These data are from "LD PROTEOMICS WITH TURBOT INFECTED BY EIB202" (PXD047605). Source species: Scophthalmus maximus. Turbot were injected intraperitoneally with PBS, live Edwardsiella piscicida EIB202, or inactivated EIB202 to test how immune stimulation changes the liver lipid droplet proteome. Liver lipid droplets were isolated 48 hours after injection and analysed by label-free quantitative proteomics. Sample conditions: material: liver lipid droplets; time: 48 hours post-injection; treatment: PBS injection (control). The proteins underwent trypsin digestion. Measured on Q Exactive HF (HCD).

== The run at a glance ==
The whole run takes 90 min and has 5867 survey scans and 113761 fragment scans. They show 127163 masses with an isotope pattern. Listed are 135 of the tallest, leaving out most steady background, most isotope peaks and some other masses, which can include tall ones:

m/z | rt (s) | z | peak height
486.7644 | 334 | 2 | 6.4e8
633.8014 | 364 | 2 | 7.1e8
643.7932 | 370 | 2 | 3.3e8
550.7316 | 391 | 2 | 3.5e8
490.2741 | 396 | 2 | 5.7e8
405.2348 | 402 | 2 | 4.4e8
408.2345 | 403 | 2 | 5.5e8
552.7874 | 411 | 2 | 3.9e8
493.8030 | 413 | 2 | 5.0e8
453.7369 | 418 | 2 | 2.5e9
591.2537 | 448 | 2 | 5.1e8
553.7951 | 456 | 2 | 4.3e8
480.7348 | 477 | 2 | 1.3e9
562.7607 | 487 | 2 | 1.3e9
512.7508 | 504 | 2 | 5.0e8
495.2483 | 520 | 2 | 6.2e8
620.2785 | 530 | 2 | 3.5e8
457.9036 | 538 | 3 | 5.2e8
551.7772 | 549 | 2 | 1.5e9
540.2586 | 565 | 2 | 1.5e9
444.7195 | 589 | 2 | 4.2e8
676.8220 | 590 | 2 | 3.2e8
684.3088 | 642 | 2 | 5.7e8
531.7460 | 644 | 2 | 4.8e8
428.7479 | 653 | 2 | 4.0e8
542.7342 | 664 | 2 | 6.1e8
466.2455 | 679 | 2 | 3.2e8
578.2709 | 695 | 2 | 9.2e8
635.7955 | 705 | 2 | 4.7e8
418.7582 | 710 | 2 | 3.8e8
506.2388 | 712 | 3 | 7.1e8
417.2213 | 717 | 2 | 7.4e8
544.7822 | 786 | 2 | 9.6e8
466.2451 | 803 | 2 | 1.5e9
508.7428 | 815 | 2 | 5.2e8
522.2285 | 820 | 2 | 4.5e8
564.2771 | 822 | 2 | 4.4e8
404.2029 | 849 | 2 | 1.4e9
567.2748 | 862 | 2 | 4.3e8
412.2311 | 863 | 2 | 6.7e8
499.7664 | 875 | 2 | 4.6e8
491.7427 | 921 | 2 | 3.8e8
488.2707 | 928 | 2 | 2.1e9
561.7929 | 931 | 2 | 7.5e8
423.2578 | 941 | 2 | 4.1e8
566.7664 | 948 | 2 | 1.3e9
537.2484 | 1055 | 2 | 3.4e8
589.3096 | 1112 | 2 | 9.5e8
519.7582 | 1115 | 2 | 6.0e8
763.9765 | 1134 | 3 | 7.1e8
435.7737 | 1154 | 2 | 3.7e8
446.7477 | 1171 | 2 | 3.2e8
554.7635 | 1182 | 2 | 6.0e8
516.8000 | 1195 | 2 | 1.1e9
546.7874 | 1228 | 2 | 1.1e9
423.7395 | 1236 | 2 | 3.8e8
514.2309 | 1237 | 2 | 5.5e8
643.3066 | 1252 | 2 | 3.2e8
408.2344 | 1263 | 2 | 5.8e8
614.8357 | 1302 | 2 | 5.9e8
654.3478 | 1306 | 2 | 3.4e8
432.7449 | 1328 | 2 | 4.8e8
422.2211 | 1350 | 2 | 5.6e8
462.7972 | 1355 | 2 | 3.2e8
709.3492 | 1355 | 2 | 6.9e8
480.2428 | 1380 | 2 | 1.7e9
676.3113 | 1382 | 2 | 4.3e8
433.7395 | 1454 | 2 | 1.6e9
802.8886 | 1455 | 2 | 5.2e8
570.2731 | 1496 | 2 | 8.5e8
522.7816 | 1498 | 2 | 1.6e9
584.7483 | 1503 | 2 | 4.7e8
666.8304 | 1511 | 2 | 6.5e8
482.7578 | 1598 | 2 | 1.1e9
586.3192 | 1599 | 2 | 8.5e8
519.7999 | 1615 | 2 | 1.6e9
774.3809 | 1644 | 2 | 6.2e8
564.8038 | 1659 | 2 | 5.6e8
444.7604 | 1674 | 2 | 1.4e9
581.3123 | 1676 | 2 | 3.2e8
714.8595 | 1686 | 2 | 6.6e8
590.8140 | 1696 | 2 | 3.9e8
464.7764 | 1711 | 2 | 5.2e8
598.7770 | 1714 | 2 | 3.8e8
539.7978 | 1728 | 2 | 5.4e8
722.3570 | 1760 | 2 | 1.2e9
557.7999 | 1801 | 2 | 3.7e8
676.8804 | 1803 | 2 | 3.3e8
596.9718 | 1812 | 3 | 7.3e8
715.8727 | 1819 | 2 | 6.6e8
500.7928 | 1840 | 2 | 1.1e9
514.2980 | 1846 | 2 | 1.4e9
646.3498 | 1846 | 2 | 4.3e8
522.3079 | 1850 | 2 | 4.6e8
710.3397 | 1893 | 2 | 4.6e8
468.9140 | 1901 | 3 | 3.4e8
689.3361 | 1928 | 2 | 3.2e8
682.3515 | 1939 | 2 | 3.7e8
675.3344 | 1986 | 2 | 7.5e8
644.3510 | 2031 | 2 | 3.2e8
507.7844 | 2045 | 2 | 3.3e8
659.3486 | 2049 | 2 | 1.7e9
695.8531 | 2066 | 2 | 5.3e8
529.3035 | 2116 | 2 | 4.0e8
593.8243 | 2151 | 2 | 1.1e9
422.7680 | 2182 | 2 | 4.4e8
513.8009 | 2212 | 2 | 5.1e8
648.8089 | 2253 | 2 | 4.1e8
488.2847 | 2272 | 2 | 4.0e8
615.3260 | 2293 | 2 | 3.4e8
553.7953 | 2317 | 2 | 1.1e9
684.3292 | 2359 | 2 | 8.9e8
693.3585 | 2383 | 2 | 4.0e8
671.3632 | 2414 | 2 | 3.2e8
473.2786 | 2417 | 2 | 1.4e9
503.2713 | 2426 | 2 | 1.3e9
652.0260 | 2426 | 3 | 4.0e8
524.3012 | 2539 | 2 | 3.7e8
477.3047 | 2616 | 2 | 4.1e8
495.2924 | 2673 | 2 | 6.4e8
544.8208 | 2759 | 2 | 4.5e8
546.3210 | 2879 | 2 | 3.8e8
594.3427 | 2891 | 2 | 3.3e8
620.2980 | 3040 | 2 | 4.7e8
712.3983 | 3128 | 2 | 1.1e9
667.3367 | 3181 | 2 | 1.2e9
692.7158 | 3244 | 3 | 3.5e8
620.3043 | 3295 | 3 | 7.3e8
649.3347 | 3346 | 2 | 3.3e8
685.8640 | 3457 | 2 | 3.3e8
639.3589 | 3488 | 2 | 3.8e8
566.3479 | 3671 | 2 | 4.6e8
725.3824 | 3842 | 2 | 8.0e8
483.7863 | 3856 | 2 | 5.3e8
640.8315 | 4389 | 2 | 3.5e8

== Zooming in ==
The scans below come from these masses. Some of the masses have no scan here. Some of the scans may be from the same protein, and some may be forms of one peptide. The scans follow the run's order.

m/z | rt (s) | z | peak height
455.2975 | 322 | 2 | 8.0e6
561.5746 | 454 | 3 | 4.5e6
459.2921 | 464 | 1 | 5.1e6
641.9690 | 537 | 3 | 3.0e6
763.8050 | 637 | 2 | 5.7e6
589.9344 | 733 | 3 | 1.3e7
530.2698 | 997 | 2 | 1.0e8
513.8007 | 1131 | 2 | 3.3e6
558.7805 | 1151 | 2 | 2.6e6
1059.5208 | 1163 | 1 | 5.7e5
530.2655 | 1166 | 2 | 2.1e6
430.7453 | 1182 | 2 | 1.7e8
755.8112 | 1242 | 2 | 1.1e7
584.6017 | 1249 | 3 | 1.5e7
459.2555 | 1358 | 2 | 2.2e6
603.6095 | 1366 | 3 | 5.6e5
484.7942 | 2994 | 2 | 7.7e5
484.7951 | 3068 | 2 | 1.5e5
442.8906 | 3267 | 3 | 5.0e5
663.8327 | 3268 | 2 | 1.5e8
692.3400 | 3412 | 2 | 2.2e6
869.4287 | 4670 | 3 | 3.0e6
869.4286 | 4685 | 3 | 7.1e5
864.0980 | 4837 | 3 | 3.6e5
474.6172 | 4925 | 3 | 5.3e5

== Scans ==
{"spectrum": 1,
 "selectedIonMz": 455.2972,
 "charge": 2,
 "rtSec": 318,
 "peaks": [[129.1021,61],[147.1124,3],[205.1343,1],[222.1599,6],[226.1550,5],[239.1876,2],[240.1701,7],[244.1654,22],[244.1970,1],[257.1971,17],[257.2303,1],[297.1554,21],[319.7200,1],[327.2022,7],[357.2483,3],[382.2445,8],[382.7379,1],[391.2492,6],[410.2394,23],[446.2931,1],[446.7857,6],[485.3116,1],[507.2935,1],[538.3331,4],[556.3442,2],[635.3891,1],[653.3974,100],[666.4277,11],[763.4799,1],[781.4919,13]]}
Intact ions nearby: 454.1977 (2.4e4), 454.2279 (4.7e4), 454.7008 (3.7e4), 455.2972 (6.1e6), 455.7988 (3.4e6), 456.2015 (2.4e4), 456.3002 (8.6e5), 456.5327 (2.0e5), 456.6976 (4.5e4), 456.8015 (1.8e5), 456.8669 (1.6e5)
Sequence: KKPAQIPK
Certainty: 99%
Competing matches: none found
Source protein: non-specific serine/threonine protein kinase (F2P81_003228, A0A6A4TKA6)
Peaks accounted for: 129.1021 is y1-H2O+, 147.1124 is y1+, 226.1550 is y2-H2O+, 239.1876 is b2-H2O+, 240.1701 is b2-NH3+, 244.1654 is y2+, 257.1971 is b2+, 297.1554 is PAQ internal, 327.2022 is y6++, 357.2483 is y3+, 382.2445 is b7++, 382.7379 is y7-NH3++, 391.2492 is y7++, 410.2394 is PAQI internal, 446.2931 is parent-H2O++, 446.7857 is parent-NH3++, 485.3116 is y4+, 507.2935 is PAQIP internal, 556.3442 is y5+, 653.3974 is y6+, 666.4277 is b6+, 763.4799 is b7+, 781.4919 is y7+

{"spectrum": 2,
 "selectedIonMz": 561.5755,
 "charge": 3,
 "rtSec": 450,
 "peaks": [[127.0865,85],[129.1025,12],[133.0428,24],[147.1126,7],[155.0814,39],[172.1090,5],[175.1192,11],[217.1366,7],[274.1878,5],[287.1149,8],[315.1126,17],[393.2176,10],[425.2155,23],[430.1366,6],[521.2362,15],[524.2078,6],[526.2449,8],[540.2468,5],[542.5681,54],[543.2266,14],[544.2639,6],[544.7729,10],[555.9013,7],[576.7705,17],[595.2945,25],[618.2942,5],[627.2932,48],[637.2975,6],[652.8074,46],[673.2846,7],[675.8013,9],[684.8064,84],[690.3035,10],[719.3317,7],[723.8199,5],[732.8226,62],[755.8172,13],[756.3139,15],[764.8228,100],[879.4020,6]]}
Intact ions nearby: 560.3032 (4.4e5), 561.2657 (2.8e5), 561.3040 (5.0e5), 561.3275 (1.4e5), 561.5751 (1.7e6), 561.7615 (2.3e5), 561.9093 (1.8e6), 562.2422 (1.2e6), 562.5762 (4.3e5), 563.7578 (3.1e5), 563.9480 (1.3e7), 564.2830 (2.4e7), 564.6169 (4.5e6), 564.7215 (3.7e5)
Sequence: GPC[+57.0215]DTTSDLEEM[+15.9949]RR
Certainty: 99%
Competing matches: none found
Source protein: non-specific serine/threonine protein kinase (F2P81_003228, A0A6A4TKA6)
Peaks accounted for: 127.0865 is a2+, 133.0428 is C(cam) immonium, 155.0814 is b2+, 175.1192 is y1+, 287.1149 is a3+, 315.1126 is b3+, 393.2176 is y6-CH4SO++, 425.2155 is y6++, 430.1366 is b4+, 526.2449 is y8++, 542.5681 is y13+++, 544.7729 is y9-CH4SO++, 555.9013 is parent-NH3+++, 576.7705 is y9++, 595.2945 is y10-CH4SO++, 618.2942 is y10-H2O++, 627.2932 is y10++, 652.8074 is y11-CH4SO++, 675.8013 is y11-H2O++, 684.8064 is y11++, 732.8226 is y12-CH4SO++, 755.8172 is y12-H2O++, 756.3139 is y12-NH3++, 764.8228 is y12++

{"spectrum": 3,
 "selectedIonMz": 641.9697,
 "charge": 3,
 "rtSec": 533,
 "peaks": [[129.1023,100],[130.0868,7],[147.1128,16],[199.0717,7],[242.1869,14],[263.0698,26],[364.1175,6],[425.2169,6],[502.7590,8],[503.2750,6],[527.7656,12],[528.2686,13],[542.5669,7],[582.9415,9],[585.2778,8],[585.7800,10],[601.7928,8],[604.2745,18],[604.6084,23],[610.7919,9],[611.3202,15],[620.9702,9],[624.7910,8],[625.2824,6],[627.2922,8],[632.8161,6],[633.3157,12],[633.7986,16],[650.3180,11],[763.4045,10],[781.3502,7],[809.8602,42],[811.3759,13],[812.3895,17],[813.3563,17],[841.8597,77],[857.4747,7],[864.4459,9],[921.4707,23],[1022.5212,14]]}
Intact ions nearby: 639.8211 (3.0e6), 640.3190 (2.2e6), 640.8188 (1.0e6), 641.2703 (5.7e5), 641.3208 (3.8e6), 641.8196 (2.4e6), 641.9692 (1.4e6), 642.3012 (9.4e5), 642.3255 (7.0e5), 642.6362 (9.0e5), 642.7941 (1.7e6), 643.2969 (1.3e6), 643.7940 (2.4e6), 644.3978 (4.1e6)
Against scan 2, this peptide measures about 241.18 Da heavier. Shared peaks include that scan's y6++, y10++ and y13+++.
Sequence: LKGPC[+57.0215]DTTSDLEEM[+15.9949]RR
Certainty: 90%
Competing matches: none found
Source protein: non-specific serine/threonine protein kinase (F2P81_003228, A0A6A4TKA6)
Peaks accounted for: 242.1869 is b2+, 425.2169 is y6++, 542.5669 is y13+++, 585.7800 is b11-H2O++, 604.2745 is y15+++, 604.6084 is y15+++ isotope, 627.2922 is y10++, 781.3502 is y13-CH4SO++, 809.8602 is y14-CH4SO++, 813.3563 is y13++, 841.8597 is y14++

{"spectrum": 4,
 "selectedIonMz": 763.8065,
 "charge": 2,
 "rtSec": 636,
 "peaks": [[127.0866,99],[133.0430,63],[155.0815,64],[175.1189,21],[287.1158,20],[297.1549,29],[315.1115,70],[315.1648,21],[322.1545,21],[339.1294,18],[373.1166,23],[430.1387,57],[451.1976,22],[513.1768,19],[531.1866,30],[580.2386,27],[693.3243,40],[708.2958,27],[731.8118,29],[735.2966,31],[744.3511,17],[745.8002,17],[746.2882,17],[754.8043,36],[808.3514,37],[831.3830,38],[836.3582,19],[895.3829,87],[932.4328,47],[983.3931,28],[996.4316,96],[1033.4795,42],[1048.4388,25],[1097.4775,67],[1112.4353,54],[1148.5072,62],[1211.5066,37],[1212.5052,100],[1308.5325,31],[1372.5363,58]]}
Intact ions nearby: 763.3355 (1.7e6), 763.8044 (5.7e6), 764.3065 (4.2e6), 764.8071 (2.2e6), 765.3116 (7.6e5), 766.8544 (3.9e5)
Relative to scan 2, this peptide measures about 156.11 Da lighter. Recurring here: scan 2's b2+, b3+, b4+ and y1+.
Sequence: GPC[+57.0215]DTTSDLEEM[+15.9949]R
Certainty: 99%
Competing matches: none found
Source protein: non-specific serine/threonine protein kinase (F2P81_003228, A0A6A4TKA6)
Peaks accounted for: 127.0866 is a2+, 133.0430 is C(cam) immonium, 155.0815 is b2+, 175.1189 is y1+, 287.1158 is a3+, 315.1115 is b3+, 322.1545 is y2+, 373.1166 is PC[+57.0215]D internal, 430.1387 is b4+, 451.1976 is y3+, 513.1768 is b5-H2O+, 531.1866 is b5+, 580.2386 is y4+, 693.3243 is y5+, 731.8118 is parent-CH4SO++, 735.2966 is y12++, 744.3511 is y6-CH4SO+, 754.8043 is parent-H2O++, 808.3514 is y6+, 831.3830 is y7-CH4SO+, 895.3829 is y7+, 932.4328 is y8-CH4SO+, 996.4316 is y8+, 1033.4795 is y9-CH4SO+, 1097.4775 is y9+, 1148.5072 is y10-CH4SO+, 1212.5052 is y10+, 1308.5325 is y11-CH4SO+, 1372.5363 is y11+

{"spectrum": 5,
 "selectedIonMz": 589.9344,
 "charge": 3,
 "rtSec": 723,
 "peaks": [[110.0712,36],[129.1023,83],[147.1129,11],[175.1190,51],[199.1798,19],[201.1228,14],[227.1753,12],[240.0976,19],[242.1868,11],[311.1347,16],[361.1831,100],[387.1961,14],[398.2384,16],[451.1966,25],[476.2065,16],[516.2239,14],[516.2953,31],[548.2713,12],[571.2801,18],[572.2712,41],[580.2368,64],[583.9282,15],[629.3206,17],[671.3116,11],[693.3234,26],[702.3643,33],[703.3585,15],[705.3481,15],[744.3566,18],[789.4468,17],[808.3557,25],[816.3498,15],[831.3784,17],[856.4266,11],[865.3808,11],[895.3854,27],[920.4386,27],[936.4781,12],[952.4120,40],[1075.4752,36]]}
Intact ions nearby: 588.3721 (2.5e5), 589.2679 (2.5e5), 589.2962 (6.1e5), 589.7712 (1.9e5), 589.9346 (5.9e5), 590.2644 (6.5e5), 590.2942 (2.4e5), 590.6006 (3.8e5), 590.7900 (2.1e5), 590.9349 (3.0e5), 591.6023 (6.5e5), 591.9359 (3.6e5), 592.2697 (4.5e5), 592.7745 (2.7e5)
Relative to scan 4, the neutral mass is about 241.18 Da heavier. Recurring here: scan 4's y1+, y3+, y4+, y5+, y6+ and y7+. Shifted by that mass: that scan's b4+ to 671.3116 (b6+ here).
Sequence: LKGPC[+57.0215]DTTSDLEEM[+15.9949]R
Certainty: 98%
Competing matches: none found
Source protein: non-specific serine/threonine protein kinase (F2P81_003228, A0A6A4TKA6)
Peaks accounted for: 175.1190 is y1+, 242.1868 is b2+, 387.1961 is y3-CH4SO+, 451.1966 is y3+, 580.2368 is y4+, 583.9282 is parent-H2O+++, 671.3116 is b6+, 693.3234 is y5+, 744.3566 is y6-CH4SO+, 808.3557 is y6+, 895.3854 is y7+, 1075.4752 is b10+

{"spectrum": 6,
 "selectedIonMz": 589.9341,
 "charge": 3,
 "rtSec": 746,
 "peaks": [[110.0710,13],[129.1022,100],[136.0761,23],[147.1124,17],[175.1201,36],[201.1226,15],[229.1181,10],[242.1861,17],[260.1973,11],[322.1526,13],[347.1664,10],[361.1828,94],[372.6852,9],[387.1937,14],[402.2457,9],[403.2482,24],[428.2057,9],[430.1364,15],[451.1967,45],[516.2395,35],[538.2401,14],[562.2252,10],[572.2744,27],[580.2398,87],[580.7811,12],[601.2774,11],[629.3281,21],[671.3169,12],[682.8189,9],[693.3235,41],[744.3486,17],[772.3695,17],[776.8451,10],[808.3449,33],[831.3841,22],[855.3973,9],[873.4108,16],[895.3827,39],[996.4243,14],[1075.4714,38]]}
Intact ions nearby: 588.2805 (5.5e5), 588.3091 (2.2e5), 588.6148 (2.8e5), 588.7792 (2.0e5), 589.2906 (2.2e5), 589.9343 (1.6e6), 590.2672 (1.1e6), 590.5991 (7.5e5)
The same precursor as scan 5 and at about the same time. Recurring here: that scan's b6+, b10+, y1+, y3+, y4+, y5+, y6+ and y7+.
Sequence: LKGPC[+57.0215]DTTSDLEEM[+15.9949]R
Certainty: 98%
Competing matches: none found
Source protein: non-specific serine/threonine protein kinase (F2P81_003228, A0A6A4TKA6)
Peaks accounted for: 175.1201 is y1+, 201.1226 is DL-CO internal, 229.1181 is DL internal, 242.1861 is b2+, 322.1526 is y2+, 347.1664 is y5++, 428.2057 is b8-H2O++, 430.1364 is GPC[+57.0215]D internal, 451.1967 is y3+, 516.2395 is y4-CH4SO+, 538.2401 is b10++, 562.2252 is y4-H2O+, 580.2398 is y4+, 629.3281 is y5-CH4SO+, 671.3169 is b6+, 693.3235 is y5+, 744.3486 is y6-CH4SO+, 772.3695 is b7+, 808.3449 is y6+, 831.3841 is y7-CH4SO+, 855.3973 is b8-H2O+, 873.4108 is b8+, 895.3827 is y7+, 996.4243 is y8+, 1075.4714 is b10+

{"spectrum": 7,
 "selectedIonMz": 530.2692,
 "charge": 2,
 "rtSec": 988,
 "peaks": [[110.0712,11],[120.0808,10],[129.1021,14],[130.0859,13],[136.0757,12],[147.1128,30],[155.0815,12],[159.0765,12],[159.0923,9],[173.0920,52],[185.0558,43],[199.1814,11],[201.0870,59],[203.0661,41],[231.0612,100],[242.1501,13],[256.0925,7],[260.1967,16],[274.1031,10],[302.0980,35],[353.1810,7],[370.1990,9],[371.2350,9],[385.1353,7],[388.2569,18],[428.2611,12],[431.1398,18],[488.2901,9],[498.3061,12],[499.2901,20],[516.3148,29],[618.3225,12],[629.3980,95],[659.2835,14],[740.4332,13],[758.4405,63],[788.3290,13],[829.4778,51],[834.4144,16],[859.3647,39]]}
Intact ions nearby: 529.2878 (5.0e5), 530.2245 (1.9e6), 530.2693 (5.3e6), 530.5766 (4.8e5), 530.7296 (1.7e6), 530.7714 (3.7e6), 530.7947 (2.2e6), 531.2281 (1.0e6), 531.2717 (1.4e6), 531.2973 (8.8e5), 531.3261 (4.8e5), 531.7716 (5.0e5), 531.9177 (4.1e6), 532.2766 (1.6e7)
Sequence: DDAELQQLK
Certainty: 99%
Competing matches: none found
Source protein: non-specific serine/threonine protein kinase (F2P81_003228, A0A6A4TKA6)
Peaks accounted for: 129.1021 is y1-H2O+, 130.0859 is y1-NH3+, 147.1128 is y1+, 173.0920 is AE-CO internal, 201.0870 is AE internal, 203.0661 is a2+, 231.0612 is b2+, 242.1501 is LQ internal, 260.1967 is y2+, 274.1031 is a3+, 302.0980 is b3+, 388.2569 is y3+, 431.1398 is b4+, 498.3061 is y4-H2O+, 499.2901 is y4-NH3+, 516.3148 is y4+, 629.3980 is y5+, 740.4332 is y6-H2O+, 758.4405 is y6+, 829.4778 is y7+

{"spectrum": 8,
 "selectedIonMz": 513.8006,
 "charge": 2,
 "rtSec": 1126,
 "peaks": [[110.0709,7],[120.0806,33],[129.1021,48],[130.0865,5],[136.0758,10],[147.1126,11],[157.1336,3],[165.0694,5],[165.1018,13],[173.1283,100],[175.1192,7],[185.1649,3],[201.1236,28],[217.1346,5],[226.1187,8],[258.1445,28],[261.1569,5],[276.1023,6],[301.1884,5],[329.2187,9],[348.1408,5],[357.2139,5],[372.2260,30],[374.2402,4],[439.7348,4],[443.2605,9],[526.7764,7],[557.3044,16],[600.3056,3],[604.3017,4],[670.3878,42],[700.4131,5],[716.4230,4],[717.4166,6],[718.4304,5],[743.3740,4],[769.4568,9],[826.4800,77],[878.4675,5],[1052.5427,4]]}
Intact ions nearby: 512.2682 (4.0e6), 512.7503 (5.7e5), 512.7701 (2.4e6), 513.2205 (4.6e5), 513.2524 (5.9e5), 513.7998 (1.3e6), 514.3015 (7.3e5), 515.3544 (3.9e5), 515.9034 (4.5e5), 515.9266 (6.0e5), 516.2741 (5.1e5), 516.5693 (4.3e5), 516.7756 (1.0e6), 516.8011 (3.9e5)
Sequence: SLGVINAPQK
Certainty: 99%
Competing matches: none found
Source protein: non-specific serine/threonine protein kinase (F2P81_003228, A0A6A4TKA6)
Peaks accounted for: 129.1021 is y1-H2O+, 130.0865 is y1-NH3+, 147.1126 is y1+, 173.1283 is a2+, 201.1236 is b2+, 226.1187 is PQ internal, 258.1445 is b3+, 329.2187 is a4+, 357.2139 is b4+, 372.2260 is y3+, 443.2605 is y4+, 557.3044 is y5+, 670.3878 is y6+, 769.4568 is y7+, 826.4800 is y8+

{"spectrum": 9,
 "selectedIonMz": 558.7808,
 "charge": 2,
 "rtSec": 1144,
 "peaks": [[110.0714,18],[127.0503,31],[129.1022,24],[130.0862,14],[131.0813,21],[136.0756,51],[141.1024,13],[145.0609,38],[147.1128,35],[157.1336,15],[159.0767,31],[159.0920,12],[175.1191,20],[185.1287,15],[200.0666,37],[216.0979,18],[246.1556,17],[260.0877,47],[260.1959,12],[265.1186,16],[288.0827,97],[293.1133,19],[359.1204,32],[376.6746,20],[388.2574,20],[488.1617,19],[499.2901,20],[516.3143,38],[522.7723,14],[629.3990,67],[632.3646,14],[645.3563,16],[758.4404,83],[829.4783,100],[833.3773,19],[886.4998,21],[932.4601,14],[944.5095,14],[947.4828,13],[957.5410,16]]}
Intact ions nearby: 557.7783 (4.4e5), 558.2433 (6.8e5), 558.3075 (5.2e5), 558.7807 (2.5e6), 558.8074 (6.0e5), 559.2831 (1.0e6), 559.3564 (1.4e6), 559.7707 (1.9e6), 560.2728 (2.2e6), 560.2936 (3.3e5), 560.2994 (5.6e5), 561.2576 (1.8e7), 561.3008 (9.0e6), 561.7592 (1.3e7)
Against scan 7, this peptide measures about 57.02 Da heavier. Recurring here: that scan's y1+, y2+, y3+, y4+, y5+, y6+ and y7+. Shifted by that mass: that scan's b2+ to 288.0827, b3+ to 359.1204, b4+ to 488.1617.
Sequence: [+57.0215]-DDAELQQLK
Certainty: 85%
Competing matches: none found
Source protein: non-specific serine/threonine protein kinase (F2P81_003228, A0A6A4TKA6)
Peaks accounted for: 129.1022 is y1-H2O+, 130.0862 is y1-NH3+, 145.0609 is a1+, 147.1128 is y1+, 260.0877 is a2+, 260.1959 is y2+, 288.0827 is b2+, 359.1204 is b3+, 388.2574 is y3+, 488.1617 is b4+, 499.2901 is y4-NH3+, 516.3143 is y4+, 629.3990 is y5+, 758.4404 is y6+, 829.4783 is y7+, 944.5095 is y8+

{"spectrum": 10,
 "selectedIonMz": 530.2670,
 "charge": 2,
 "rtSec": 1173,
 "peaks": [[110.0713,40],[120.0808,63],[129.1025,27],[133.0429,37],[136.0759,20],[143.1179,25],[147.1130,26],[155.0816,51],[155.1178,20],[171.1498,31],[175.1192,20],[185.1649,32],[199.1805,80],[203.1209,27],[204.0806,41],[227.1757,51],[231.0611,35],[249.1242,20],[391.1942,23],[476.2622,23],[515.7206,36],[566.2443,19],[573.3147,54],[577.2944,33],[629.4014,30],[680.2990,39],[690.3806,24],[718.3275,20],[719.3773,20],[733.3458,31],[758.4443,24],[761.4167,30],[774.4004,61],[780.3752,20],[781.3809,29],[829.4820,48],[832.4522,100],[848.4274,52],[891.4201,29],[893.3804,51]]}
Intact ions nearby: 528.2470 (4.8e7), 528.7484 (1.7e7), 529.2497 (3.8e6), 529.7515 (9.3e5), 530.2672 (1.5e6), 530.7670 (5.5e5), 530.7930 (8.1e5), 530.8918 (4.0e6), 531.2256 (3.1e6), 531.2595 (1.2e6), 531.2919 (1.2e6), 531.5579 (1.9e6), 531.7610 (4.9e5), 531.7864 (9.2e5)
Same precursor as scan 7, but 3 min later. Shared peaks include scan 7's b2+, y1+, y5+, y6+ and y7+.
Sequence: DDAELQQLK
Certainty: 90%
Competing matches: none found
Source protein: non-specific serine/threonine protein kinase (F2P81_003228, A0A6A4TKA6)
Peaks accounted for: 129.1025 is y1-H2O+, 147.1130 is y1+, 231.0611 is b2+, 629.4014 is y5+, 758.4443 is y6+, 829.4820 is y7+
Likely also present: ILAALSGQASK (2+, m/z 529.81): 227.1757 is b2+, 577.2944 is y6+, 690.3806 is y7+, 761.4167 is y8+, 832.4522 is y9+

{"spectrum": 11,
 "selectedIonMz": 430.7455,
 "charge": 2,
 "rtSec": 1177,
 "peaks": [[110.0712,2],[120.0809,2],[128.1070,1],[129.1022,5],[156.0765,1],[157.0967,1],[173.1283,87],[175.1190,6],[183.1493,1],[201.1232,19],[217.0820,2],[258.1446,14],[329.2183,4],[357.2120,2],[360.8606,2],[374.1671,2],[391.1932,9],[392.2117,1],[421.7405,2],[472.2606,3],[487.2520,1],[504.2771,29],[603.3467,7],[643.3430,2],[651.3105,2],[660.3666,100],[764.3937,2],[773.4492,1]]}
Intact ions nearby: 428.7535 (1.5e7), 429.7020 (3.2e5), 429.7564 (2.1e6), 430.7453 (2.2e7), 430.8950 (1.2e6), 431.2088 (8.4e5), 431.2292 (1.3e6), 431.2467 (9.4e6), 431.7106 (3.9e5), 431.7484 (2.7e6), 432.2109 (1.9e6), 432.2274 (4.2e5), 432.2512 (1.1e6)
Sequence: SLGVLSER
Certainty: 99%
Competing matches: none found
Source protein: non-specific serine/threonine protein kinase (F2P81_003228, A0A6A4TKA6)
Peaks accounted for: 129.1022 is GV-CO internal, 157.0967 is GV internal, 173.1283 is a2+, 175.1190 is y1+, 201.1232 is b2+, 217.0820 is SE internal, 258.1446 is b3+, 329.2183 is a4+, 357.2120 is b4+, 374.1671 is y3-NH3+, 391.1932 is y3+, 421.7405 is parent-H2O++, 487.2520 is y4-NH3+, 504.2771 is y4+, 603.3467 is y5+, 643.3430 is y6-NH3+, 660.3666 is y6+, 773.4492 is y7+

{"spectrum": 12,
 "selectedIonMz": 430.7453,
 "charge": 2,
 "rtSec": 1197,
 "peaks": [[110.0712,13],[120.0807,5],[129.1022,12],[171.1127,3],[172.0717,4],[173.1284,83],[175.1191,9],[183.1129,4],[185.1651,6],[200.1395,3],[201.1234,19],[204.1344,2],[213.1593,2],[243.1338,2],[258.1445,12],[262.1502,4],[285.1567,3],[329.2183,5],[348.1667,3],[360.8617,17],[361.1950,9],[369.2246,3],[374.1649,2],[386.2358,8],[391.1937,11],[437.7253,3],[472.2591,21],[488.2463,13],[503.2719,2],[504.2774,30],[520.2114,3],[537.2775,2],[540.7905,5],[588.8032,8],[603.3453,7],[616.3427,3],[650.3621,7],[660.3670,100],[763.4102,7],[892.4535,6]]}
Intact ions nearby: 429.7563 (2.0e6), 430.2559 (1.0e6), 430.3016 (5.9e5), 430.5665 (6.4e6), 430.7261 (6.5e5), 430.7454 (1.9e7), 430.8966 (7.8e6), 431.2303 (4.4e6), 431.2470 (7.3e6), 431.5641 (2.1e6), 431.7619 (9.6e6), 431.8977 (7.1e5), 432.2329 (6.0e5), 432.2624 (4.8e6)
The same precursor as scan 11 and at about the same time. Recurring here: scan 11's b2+, b3+, y1+, y3+, y4+, y5+ and y6+.
Sequence: SLGVLSER
Certainty: 99%
Competing matches: none found
Source protein: non-specific serine/threonine protein kinase (F2P81_003228, A0A6A4TKA6)
Peaks accounted for: 171.1127 is LG internal, 173.1284 is a2+, 175.1191 is y1+, 183.1129 is b2-H2O+, 185.1651 is VL-CO internal, 201.1234 is b2+, 213.1593 is VL internal, 258.1445 is b3+, 374.1649 is y3-NH3+, 391.1937 is y3+, 504.2774 is y4+, 603.3453 is y5+, 660.3670 is y6+

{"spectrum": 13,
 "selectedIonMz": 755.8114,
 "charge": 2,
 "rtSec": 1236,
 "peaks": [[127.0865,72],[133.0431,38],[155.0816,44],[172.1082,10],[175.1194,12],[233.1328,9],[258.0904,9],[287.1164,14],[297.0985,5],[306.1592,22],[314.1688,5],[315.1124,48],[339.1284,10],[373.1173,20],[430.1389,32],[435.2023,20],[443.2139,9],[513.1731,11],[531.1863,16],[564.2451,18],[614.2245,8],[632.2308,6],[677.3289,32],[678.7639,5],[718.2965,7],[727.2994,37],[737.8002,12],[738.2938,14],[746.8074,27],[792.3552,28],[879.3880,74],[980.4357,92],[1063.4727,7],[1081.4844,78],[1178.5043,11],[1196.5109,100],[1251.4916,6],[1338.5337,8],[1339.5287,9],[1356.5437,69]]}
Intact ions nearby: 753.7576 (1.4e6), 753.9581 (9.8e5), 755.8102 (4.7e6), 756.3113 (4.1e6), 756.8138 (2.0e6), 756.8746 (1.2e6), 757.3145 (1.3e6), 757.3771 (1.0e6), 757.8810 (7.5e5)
Compared with scan 4, this peptide measures about 15.99 Da lighter. The peaks in common include that scan's b2+, b3+, b4+, b5+ and y1+. Moved by the same mass: scan 4's y2+ to 306.1592, y3+ to 435.2023, y4+ to 564.2451, y5+ to 677.3289, y6+ to 792.3552.
Sequence: GPC[+57.0215]DTTSDLEEMR
Certainty: 99%
Competing matches: none found
Source protein: non-specific serine/threonine protein kinase (F2P81_003228, A0A6A4TKA6)
Peaks accounted for: 127.0865 is a2+, 133.0431 is C(cam) immonium, 155.0816 is b2+, 175.1194 is y1+, 258.0904 is PC[+57.0215] internal, 287.1164 is a3+, 297.0985 is b3-H2O+, 306.1592 is y2+, 315.1124 is b3+, 373.1173 is PC[+57.0215]D internal, 430.1389 is b4+, 435.2023 is y3+, 513.1731 is b5-H2O+, 531.1863 is b5+, 564.2451 is y4+, 614.2245 is b6-H2O+, 632.2308 is b6+, 677.3289 is y5+, 718.2965 is y12-H2O++, 727.2994 is y12++, 746.8074 is parent-H2O++, 792.3552 is y6+, 879.3880 is y7+, 980.4357 is y8+, 1063.4727 is y9-H2O+, 1081.4844 is y9+, 1178.5043 is y10-H2O+, 1196.5109 is y10+, 1338.5337 is y11-H2O+, 1339.5287 is y11-H2O+ isotope, 1356.5437 is y11+

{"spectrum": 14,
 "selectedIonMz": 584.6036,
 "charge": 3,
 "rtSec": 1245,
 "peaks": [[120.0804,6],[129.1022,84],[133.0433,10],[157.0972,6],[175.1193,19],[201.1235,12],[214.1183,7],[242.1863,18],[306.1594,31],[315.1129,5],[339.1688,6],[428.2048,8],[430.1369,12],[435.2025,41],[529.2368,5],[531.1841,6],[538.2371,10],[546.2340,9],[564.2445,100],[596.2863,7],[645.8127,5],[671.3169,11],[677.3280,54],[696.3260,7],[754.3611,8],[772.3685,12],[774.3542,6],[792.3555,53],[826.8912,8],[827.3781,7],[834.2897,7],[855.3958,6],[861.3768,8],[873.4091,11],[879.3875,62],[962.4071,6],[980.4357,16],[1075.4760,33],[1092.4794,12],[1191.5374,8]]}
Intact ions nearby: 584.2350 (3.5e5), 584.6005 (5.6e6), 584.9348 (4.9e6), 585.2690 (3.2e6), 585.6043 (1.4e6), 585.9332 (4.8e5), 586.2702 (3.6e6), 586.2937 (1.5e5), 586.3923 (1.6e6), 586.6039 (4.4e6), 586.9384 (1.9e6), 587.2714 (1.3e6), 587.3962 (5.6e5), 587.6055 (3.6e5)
Compared with scan 6, this peptide measures about 15.99 Da lighter. The peaks in common include that scan's b2+, b6+, b7+, b8+, b10+, b10++ and y1+. Shifted by that mass, divided by the ion's charge: that scan's y2+ to 306.1594, y3+ to 435.2025, y4+ to 564.2445, y5+ to 677.3280, y5++ to 339.1688.
Sequence: LKGPC[+57.0215]DTTSDLEEMR
Certainty: 98%
Competing matches: none found
Source protein: non-specific serine/threonine protein kinase (F2P81_003228, A0A6A4TKA6)
Peaks accounted for: 133.0433 is C(cam) immonium, 175.1193 is y1+, 242.1863 is b2+, 306.1594 is y2+, 315.1129 is GPC[+57.0215] internal, 339.1688 is y5++, 428.2048 is b8-H2O++, 430.1369 is GPC[+57.0215]D internal, 435.2025 is y3+, 529.2368 is b10-H2O++, 538.2371 is b10++, 546.2340 is y4-H2O+, 564.2445 is y4+, 671.3169 is b6+, 677.3280 is y5+, 754.3611 is b7-H2O+, 772.3685 is b7+, 792.3555 is y6+, 855.3958 is b8-H2O+, 861.3768 is y7-H2O+, 873.4091 is b8+, 879.3875 is y7+, 980.4357 is y8+, 1075.4760 is b10+

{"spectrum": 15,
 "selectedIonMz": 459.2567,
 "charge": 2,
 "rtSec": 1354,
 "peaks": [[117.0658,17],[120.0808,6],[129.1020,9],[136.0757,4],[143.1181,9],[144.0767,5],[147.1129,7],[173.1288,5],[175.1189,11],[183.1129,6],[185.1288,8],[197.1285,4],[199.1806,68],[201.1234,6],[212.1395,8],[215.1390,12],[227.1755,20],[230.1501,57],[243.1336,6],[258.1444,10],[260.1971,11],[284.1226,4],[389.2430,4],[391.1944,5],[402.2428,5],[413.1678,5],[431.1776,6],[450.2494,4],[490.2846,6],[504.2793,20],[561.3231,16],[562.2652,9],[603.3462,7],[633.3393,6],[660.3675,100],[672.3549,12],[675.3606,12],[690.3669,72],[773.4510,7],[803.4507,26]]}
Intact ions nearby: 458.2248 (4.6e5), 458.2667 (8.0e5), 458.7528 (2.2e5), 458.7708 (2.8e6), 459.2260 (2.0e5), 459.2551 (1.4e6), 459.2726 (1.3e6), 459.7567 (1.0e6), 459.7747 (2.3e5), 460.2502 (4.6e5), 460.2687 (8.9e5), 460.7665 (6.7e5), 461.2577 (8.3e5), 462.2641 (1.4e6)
Against scan 11, this peptide measures about 57.02 Da heavier. Shared peaks include that scan's y1+, y3+, y4+, y5+, y6+ and y7+. Shifted by that mass: scan 11's b2+ to 258.1444.
Sequence: [+57.0215]-SLGVLSER
Certainty: 80%
Competing matches: none found
Source protein: non-specific serine/threonine protein kinase (F2P81_003228, A0A6A4TKA6), if the peptide is right
Peaks accounted for: 117.0658 is a1+, 175.1189 is y1+, 230.1501 is a2+, 258.1444 is b2+, 391.1944 is y3+, 450.2494 is parent-H2O++, 504.2793 is y4+, 603.3462 is y5+, 660.3675 is y6+, 773.4510 is y7+

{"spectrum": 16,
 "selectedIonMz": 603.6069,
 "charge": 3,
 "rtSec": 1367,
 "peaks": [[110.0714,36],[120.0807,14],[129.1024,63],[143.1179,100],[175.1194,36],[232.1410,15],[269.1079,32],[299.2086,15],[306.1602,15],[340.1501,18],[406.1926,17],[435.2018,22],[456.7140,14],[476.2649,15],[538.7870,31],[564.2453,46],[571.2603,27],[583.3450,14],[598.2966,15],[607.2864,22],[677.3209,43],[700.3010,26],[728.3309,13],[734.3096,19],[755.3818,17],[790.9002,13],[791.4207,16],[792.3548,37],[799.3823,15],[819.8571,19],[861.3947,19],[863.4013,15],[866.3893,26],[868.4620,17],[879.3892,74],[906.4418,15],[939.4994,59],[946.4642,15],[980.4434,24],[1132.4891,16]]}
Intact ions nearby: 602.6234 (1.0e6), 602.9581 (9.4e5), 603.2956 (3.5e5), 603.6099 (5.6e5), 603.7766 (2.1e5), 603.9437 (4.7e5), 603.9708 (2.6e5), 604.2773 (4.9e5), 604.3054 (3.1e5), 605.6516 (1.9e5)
Compared with scan 14, this peptide measures about 57.01 Da heavier. The peaks in common include scan 14's y1+, y2+, y3+, y4+, y5+, y6+, y7+ and y8+. Shifted by that mass: scan 14's b6+ to 728.3309, b10+ to 1132.4891.
Sequence: [+57.0215]-LKGPC[+57.0215]DTTSDLEEMR
Certainty: 80%
Competing matches: none found
Source protein: non-specific serine/threonine protein kinase (F2P81_003228, A0A6A4TKA6), if the peptide is right
Peaks accounted for: 143.1179 is a1+, 175.1194 is y1+, 299.2086 is b2+, 306.1602 is y2+, 406.1926 is b7-H2O++, 435.2018 is y3+, 456.7140 is b8-H2O++, 564.2453 is y4+, 677.3209 is y5+, 728.3309 is b6+, 792.3548 is y6+, 819.8571 is y14++, 879.3892 is y7+, 980.4434 is y8+, 1132.4891 is b10+

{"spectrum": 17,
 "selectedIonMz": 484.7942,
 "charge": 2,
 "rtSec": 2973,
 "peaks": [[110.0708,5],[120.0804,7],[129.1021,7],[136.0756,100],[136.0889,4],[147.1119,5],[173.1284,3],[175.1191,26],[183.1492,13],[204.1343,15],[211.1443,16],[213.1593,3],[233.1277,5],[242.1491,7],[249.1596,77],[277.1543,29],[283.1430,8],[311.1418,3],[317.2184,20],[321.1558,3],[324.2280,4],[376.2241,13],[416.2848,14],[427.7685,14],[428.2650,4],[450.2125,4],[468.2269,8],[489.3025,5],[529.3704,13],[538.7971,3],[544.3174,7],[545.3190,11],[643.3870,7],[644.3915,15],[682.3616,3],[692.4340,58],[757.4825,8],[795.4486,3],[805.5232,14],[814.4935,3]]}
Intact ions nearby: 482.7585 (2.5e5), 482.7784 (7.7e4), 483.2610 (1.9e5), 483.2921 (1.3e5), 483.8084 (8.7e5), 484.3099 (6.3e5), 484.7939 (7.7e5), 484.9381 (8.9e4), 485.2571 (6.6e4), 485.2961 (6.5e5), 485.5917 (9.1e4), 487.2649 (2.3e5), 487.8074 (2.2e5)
Sequence: YLYIVLGK
Certainty: 99%
Competing matches: none found
Source protein: non-specific serine/threonine protein kinase (F2P81_003228, A0A6A4TKA6)
Peaks accounted for: 129.1021 is y1-H2O+, 136.0756 is Y immonium, 147.1119 is y1+, 204.1343 is y2+, 213.1593 is IV internal, 249.1596 is a2+, 277.1543 is b2+, 317.2184 is y3+, 376.2241 is YIV internal, 416.2848 is y4+, 529.3704 is y5+, 692.4340 is y6+, 805.5232 is y7+

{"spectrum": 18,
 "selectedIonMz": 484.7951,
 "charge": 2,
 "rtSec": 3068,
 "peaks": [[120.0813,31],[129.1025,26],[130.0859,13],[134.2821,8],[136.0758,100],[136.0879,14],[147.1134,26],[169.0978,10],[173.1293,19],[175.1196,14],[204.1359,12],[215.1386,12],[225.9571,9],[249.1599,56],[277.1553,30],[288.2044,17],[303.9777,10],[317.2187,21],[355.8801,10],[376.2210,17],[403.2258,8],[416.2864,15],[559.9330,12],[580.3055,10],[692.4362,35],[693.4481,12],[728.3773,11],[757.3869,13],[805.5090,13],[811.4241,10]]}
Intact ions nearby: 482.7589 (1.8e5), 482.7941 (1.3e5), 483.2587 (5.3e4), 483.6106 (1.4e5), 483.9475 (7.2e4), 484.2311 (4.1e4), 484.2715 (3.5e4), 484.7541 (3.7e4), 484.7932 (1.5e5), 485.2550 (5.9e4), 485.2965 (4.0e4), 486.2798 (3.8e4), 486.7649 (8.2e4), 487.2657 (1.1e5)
Same precursor as scan 17, but 2 min later. Recurring here: scan 17's b2+, y1+, y2+, y3+, y4+ and y6+.
Sequence: YLYIVLGK
Certainty: 99%
Competing matches: none found
Source protein: non-specific serine/threonine protein kinase (F2P81_003228, A0A6A4TKA6)
Peaks accounted for: 129.1025 is y1-H2O+, 130.0859 is y1-NH3+, 136.0758 is Y immonium, 147.1134 is y1+, 204.1359 is y2+, 249.1599 is a2+, 277.1553 is b2+, 317.2187 is y3+, 376.2210 is YIV internal, 416.2864 is y4+, 692.4362 is y6+

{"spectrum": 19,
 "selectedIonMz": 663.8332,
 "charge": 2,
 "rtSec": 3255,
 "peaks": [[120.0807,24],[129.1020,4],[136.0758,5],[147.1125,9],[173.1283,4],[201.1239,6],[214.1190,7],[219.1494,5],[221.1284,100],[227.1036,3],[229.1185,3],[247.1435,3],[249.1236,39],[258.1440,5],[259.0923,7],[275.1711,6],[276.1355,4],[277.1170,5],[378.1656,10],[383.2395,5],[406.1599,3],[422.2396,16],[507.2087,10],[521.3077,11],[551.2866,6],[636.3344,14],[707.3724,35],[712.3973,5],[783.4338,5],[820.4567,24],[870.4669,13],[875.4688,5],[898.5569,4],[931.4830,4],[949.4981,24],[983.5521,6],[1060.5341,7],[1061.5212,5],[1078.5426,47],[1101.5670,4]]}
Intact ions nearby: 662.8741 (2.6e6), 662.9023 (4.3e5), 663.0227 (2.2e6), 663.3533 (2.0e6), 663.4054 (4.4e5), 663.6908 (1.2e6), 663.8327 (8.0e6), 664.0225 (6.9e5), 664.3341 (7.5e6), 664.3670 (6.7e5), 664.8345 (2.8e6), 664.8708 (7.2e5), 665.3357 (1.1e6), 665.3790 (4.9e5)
Sequence: TFEEIADVFQK
Certainty: 99%
Competing matches: none found
Source protein: non-specific serine/threonine protein kinase (F2P81_003228, A0A6A4TKA6)
Peaks accounted for: 120.0807 is F immonium, 129.1020 is y1-H2O+, 147.1125 is y1+, 219.1494 is VF-CO internal, 221.1284 is a2+, 247.1435 is VF internal, 249.1236 is b2+, 258.1440 is y2-NH3+, 259.0923 is EE internal, 275.1711 is y2+, 276.1355 is FQ internal, 277.1170 is FE internal, 378.1656 is b3+, 406.1599 is FEE internal, 422.2396 is y3+, 507.2087 is b4+, 521.3077 is y4+, 636.3344 is y5+, 707.3724 is y6+, 820.4567 is y7+, 931.4830 is y8-H2O+, 949.4981 is y8+, 1060.5341 is y9-H2O+, 1061.5212 is y9-NH3+, 1078.5426 is y9+
Likely also present: GGVFTVEGSGLLSATEVHVK (3+, m/z 663.02): 214.1190 is b3+, 383.2395 is y3+, 712.3973 is y6+, 783.4338 is y7+, 870.4669 is y8+, 983.5521 is y9+

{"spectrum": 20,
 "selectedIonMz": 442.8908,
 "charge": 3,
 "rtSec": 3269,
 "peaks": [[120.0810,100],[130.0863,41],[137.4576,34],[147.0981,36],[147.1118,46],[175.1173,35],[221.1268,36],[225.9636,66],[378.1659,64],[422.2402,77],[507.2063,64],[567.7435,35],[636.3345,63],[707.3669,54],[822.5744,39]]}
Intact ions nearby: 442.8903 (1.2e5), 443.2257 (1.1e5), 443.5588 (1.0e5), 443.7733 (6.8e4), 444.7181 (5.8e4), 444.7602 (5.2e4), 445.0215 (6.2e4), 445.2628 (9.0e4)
The same neutral mass as scan 19, in a different charge state and at about the same time. Recurring here: that scan's b3+, b4+, y1+, y3+, y5+ and y6+.
Sequence: TFEEIADVFQK
Certainty: 99%
Competing matches: none found
Source protein: non-specific serine/threonine protein kinase (F2P81_003228, A0A6A4TKA6)
Peaks accounted for: 120.0810 is F immonium, 130.0863 is y1-NH3+, 147.1118 is y1+, 221.1268 is a2+, 378.1659 is b3+, 422.2402 is y3+, 507.2063 is b4+, 636.3345 is y5+, 707.3669 is y6+

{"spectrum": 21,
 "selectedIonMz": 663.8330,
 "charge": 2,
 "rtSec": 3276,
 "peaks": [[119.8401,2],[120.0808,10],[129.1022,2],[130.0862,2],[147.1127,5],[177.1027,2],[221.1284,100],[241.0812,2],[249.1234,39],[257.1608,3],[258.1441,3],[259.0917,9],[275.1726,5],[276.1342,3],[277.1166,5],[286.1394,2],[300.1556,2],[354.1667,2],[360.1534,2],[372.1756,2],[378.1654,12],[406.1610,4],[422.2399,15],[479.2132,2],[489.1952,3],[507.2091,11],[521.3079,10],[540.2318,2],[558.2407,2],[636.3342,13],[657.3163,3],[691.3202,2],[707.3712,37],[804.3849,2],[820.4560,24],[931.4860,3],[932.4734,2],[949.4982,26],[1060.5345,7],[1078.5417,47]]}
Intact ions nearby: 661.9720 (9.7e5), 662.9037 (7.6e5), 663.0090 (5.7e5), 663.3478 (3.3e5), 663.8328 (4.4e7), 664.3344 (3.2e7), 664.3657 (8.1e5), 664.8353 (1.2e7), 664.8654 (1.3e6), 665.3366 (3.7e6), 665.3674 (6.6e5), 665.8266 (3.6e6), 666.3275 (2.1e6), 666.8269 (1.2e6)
The same precursor as scan 19 and at about the same time. The peaks in common include that scan's y2+, y3+, y4+, y5+, y6+, y7+, y8+ and y9+.
Sequence: TFEEIADVFQK
Certainty: 99%
Competing matches: none found
Source protein: non-specific serine/threonine protein kinase (F2P81_003228, A0A6A4TKA6)
Peaks accounted for: 120.0808 is F immonium, 129.1022 is y1-H2O+, 130.0862 is y1-NH3+, 147.1127 is y1+, 221.1284 is a2+, 241.0812 is EE-H2O internal, 249.1234 is b2+, 257.1608 is y2-H2O+, 258.1441 is y2-NH3+, 259.0917 is EE internal, 275.1726 is y2+, 276.1342 is FQ internal, 277.1166 is FE internal, 286.1394 is ADV internal, 300.1556 is IAD internal, 354.1667 is EEI-H2O internal, 360.1534 is b3-H2O+, 372.1756 is EEI internal, 378.1654 is b3+, 406.1610 is FEE internal, 422.2399 is y3+, 479.2132 is a4+, 489.1952 is b4-H2O+, 507.2091 is b4+, 521.3079 is y4+, 636.3342 is y5+, 707.3712 is y6+, 820.4560 is y7+, 931.4860 is y8-H2O+, 932.4734 is y8-NH3+, 949.4982 is y8+, 1060.5345 is y9-H2O+, 1078.5417 is y9+

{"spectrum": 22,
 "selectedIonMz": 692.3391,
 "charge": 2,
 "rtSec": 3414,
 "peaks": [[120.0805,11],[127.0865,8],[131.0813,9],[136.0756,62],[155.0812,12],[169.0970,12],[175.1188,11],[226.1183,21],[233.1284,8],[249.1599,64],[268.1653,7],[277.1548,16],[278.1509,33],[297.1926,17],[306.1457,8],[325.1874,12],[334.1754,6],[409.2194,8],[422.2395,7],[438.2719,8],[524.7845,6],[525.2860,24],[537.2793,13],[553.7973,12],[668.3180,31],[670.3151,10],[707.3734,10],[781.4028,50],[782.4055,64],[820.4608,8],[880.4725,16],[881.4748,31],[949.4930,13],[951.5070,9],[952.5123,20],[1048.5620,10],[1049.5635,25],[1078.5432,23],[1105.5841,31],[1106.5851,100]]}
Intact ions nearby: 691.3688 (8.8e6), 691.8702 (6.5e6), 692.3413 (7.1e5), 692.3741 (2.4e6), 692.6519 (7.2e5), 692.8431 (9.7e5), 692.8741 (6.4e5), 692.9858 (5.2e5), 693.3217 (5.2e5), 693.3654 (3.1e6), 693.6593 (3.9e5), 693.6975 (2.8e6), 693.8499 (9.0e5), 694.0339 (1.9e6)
Sequence: [+57.0215]-TFEEIADVFQK
Certainty: 30%
Competing matches: none found
Source protein: non-specific serine/threonine protein kinase (F2P81_003228, A0A6A4TKA6), if the peptide is right
Peaks accounted for: 120.0805 is F immonium, 131.0813 is a1+, 278.1509 is a2+, 306.1457 is b2+, 422.2395 is y3+, 707.3734 is y6+, 820.4608 is y7+, 949.4930 is y8+, 1078.5432 is y9+

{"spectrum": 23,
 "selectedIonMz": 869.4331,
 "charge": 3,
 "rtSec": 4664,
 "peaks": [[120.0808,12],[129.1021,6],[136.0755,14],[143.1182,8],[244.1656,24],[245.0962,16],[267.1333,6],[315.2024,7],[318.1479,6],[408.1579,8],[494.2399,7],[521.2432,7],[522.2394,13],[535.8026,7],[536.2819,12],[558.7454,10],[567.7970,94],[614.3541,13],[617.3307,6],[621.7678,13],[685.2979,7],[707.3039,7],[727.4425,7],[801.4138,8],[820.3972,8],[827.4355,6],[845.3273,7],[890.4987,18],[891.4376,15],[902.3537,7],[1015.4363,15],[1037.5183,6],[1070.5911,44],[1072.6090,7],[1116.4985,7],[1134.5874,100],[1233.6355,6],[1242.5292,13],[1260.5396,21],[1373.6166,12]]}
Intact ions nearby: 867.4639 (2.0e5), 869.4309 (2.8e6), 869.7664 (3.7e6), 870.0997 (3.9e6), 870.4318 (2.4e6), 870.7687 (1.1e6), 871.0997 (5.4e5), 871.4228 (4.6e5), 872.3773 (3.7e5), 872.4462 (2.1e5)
Sequence: AVM[+15.9949]GFYC[+57.0215]GLTSGLVPM[+15.9949]YIGEIAPK
Certainty: 99%
Competing matches: none found
Source protein: non-specific serine/threonine protein kinase (F2P81_003228, A0A6A4TKA6)
Peaks accounted for: 120.0808 is F immonium, 129.1021 is y1-H2O+, 136.0755 is Y immonium, 143.1182 is a2+, 244.1656 is y2+, 245.0962 is PM[+15.9949] internal, 315.2024 is y3+, 318.1479 is b3+, 408.1579 is PM[+15.9949]Y internal, 494.2399 is a5+, 521.2432 is PM[+15.9949]YI internal, 522.2394 is b5+, 567.7970 is y10++, 614.3541 is y6+, 617.3307 is y11++, 685.2979 is b6+, 707.3039 is PM[+15.9949]YIGE internal, 727.4425 is y7+, 845.3273 is b7+, 890.4987 is y8+, 902.3537 is b8+, 1015.4363 is b9+, 1070.5911 is y10-CH4SO+, 1134.5874 is y10+, 1242.5292 is b12-H2O+, 1260.5396 is b12+, 1373.6166 is b13+

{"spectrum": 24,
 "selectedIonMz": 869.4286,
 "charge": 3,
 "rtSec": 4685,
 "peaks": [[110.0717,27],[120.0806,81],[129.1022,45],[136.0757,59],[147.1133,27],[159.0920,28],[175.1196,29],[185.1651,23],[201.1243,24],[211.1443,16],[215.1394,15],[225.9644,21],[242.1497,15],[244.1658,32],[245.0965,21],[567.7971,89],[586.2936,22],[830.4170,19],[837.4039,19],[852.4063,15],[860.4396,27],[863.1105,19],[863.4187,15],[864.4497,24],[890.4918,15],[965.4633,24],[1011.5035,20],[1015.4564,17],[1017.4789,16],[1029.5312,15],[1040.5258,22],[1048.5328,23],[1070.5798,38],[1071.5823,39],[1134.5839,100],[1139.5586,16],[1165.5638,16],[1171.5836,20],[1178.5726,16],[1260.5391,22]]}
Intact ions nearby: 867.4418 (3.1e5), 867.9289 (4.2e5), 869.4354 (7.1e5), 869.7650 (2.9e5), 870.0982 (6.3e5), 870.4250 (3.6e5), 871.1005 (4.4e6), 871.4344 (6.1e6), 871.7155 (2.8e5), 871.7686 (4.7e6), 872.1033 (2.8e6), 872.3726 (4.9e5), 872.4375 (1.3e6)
Same precursor as scan 23 and at about the same time. The peaks in common include that scan's b12+, y2+, y8+, y10+ and y10++.
Sequence: AVM[+15.9949]GFYC[+57.0215]GLTSGLVPM[+15.9949]YIGEIAPK
Certainty: 90%
Competing matches: none found
Source protein: non-specific serine/threonine protein kinase (F2P81_003228, A0A6A4TKA6)
Peaks accounted for: 120.0806 is F immonium, 129.1022 is y1-H2O+, 136.0757 is Y immonium, 147.1133 is y1+, 215.1394 is LT internal, 244.1658 is y2+, 245.0965 is PM[+15.9949] internal, 567.7971 is y10++, 863.4187 is parent-H2O+++, 890.4918 is y8+, 1134.5839 is y10+, 1260.5391 is b12+

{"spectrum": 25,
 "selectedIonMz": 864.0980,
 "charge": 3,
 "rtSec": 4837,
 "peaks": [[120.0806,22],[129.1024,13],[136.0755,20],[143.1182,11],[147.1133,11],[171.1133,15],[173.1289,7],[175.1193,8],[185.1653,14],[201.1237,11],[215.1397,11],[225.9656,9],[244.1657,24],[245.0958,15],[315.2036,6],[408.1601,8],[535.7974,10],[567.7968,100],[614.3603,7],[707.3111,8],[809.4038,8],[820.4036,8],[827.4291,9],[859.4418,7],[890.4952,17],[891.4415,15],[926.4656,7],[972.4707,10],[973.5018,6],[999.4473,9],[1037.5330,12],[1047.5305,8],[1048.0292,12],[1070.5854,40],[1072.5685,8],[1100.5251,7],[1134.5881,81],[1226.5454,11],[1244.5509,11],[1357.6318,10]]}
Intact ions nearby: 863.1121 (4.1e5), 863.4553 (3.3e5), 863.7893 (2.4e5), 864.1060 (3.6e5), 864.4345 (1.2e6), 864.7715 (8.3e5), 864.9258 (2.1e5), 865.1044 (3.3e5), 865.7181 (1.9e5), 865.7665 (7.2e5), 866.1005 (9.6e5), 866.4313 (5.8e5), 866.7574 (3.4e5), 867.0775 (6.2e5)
Against scan 24, the neutral mass is about 15.99 Da lighter. Recurring here: scan 24's y1+, y2+, y8+, y10+ and y10++. Moved by the same mass: that scan's b12+ to 1244.5509.
Sequence: AVMGFYC[+57.0215]GLTSGLVPM[+15.9949]YIGEIAPK
Certainty: 90%
Competing matches: none found
Source protein: non-specific serine/threonine protein kinase (F2P81_003228, A0A6A4TKA6)
Peaks accounted for: 120.0806 is F immonium, 129.1024 is y1-H2O+, 136.0755 is Y immonium, 143.1182 is a2+, 147.1133 is y1+, 171.1133 is b2+, 215.1397 is LT internal, 244.1657 is y2+, 245.0958 is PM[+15.9949] internal, 315.2036 is y3+, 408.1601 is PM[+15.9949]Y internal, 535.7974 is y10-CH4SO++, 567.7968 is y10++, 614.3603 is y6+, 707.3111 is PM[+15.9949]YIGE internal, 890.4952 is y8+, 999.4473 is b9+, 1037.5330 is y9+, 1070.5854 is y10-CH4SO+, 1134.5881 is y10+, 1226.5454 is b12-H2O+, 1244.5509 is b12+, 1357.6318 is b13+

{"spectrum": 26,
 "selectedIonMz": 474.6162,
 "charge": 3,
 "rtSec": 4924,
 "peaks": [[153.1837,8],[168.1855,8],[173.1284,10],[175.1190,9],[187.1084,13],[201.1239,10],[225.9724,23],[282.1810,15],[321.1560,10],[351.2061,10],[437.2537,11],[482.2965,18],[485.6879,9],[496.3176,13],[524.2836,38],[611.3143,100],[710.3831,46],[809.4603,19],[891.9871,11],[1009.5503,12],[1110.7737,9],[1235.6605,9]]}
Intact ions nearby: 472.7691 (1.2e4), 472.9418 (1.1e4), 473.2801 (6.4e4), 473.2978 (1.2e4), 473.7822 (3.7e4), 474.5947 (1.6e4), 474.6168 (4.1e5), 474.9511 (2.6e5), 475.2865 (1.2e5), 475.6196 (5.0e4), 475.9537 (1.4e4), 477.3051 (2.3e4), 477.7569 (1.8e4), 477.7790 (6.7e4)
Sequence: VSILSLVVSSVYR
Certainty: 99%
Competing matches: none found
Source protein: non-specific serine/threonine protein kinase (F2P81_003228, A0A6A4TKA6)
Peaks accounted for: 173.1284 is SI-CO internal, 175.1190 is y1+, 187.1084 is b2+, 201.1239 is SI internal, 282.1810 is b3-H2O+, 321.1560 is y2-NH3+, 437.2537 is y3+, 482.2965 is b5-H2O+, 524.2836 is y4+, 611.3143 is y5+, 710.3831 is y6+, 809.4603 is y7+

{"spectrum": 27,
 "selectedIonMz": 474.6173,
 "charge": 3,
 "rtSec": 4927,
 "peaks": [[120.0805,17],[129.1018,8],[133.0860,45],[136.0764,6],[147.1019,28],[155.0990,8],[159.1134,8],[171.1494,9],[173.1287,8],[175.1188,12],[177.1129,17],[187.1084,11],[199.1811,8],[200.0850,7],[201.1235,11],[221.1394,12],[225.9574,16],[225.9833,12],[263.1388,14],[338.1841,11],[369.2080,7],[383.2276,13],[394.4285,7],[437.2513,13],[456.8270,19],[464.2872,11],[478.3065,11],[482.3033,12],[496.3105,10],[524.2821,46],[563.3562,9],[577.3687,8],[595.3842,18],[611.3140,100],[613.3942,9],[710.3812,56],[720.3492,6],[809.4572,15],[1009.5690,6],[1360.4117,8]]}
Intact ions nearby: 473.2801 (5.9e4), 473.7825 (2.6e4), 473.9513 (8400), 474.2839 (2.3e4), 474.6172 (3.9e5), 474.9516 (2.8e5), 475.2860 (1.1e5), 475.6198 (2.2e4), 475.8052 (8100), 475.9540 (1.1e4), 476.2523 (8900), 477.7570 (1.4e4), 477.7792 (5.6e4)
The same precursor as scan 26 and at about the same time. Shared peaks include scan 26's b2+, y1+, y3+, y4+, y5+, y6+ and y7+.
Sequence: VSILSLVVSSVYR
Certainty: 99%
Competing matches: none found
Source protein: non-specific serine/threonine protein kinase (F2P81_003228, A0A6A4TKA6)
Peaks accounted for: 136.0764 is Y immonium, 159.1134 is a2+, 173.1287 is SI-CO internal, 175.1188 is y1+, 187.1084 is b2+, 201.1235 is SI internal, 263.1388 is VY internal, 338.1841 is y2+, 437.2513 is y3+, 482.3033 is b5-H2O+, 524.2821 is y4+, 595.3842 is b6-H2O+, 611.3140 is y5+, 613.3942 is b6+, 710.3812 is y6+, 809.4572 is y7+, 1009.5690 is y9+

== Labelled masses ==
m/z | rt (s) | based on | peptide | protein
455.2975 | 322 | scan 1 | KKPAQIPK | non-specific serine/threonine protein kinase (A0A6A4TKA6)
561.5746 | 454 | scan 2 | GPC[+57.0215]DTTSDLEEM[+15.9949]RR | non-specific serine/threonine protein kinase (A0A6A4TKA6)
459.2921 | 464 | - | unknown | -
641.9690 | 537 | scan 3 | LKGPC[+57.0215]DTTSDLEEM[+15.9949]RR | non-specific serine/threonine protein kinase (A0A6A4TKA6)
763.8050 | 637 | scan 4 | GPC[+57.0215]DTTSDLEEM[+15.9949]R | non-specific serine/threonine protein kinase (A0A6A4TKA6)
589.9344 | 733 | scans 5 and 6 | LKGPC[+57.0215]DTTSDLEEM[+15.9949]R | non-specific serine/threonine protein kinase (A0A6A4TKA6)
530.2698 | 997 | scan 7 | DDAELQQLK | non-specific serine/threonine protein kinase (A0A6A4TKA6)
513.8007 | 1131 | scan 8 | SLGVINAPQK | non-specific serine/threonine protein kinase (A0A6A4TKA6)
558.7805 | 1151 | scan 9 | [+57.0215]-DDAELQQLK | non-specific serine/threonine protein kinase (A0A6A4TKA6)
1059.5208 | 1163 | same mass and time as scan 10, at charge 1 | DDAELQQLK | non-specific serine/threonine protein kinase (A0A6A4TKA6)
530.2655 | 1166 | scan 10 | DDAELQQLK | non-specific serine/threonine protein kinase (A0A6A4TKA6)
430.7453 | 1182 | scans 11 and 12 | SLGVLSER | non-specific serine/threonine protein kinase (A0A6A4TKA6)
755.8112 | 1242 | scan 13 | GPC[+57.0215]DTTSDLEEMR | non-specific serine/threonine protein kinase (A0A6A4TKA6)
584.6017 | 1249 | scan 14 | LKGPC[+57.0215]DTTSDLEEMR | non-specific serine/threonine protein kinase (A0A6A4TKA6)
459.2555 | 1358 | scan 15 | [+57.0215]-SLGVLSER (uncertain) | non-specific serine/threonine protein kinase (A0A6A4TKA6), if the peptide is right
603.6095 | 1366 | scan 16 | [+57.0215]-LKGPC[+57.0215]DTTSDLEEMR (uncertain) | non-specific serine/threonine protein kinase (A0A6A4TKA6), if the peptide is right
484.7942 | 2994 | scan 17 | YLYIVLGK | non-specific serine/threonine protein kinase (A0A6A4TKA6)
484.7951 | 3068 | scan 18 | YLYIVLGK | non-specific serine/threonine protein kinase (A0A6A4TKA6)
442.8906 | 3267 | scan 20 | TFEEIADVFQK | non-specific serine/threonine protein kinase (A0A6A4TKA6)
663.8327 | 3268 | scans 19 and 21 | TFEEIADVFQK | non-specific serine/threonine protein kinase (A0A6A4TKA6)
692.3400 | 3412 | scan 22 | [+57.0215]-TFEEIADVFQK (only a guess) | non-specific serine/threonine protein kinase (A0A6A4TKA6), if the peptide is right
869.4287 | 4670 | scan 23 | AVM[+15.9949]GFYC[+57.0215]GLTSGLVPM[+15.9949]YIGEIAPK | non-specific serine/threonine protein kinase (A0A6A4TKA6)
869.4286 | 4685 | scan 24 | AVM[+15.9949]GFYC[+57.0215]GLTSGLVPM[+15.9949]YIGEIAPK | non-specific serine/threonine protein kinase (A0A6A4TKA6)
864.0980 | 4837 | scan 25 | AVMGFYC[+57.0215]GLTSGLVPM[+15.9949]YIGEIAPK | non-specific serine/threonine protein kinase (A0A6A4TKA6)
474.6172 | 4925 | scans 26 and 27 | VSILSLVVSSVYR | non-specific serine/threonine protein kinase (A0A6A4TKA6)

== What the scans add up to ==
- Scans 1, 2, 3, 4, 5, 6, 7, 8, 9, 10, 11, 12, 13, 14, 17, 18, 19, 20, 21, 23, 24, 25, 26 and 27: 12 peptides of non-specific serine/threonine protein kinase (F2P81_003228, A0A6A4TKA6). These scans cover residues 1160-1169, 1178-1185, 1274-1297, 1360-1367, 1378-1393, 1404-1416, 1606-1616 and 1619-1635 of its 1640 residues. Scans 15, 16 and 22 may belong here too.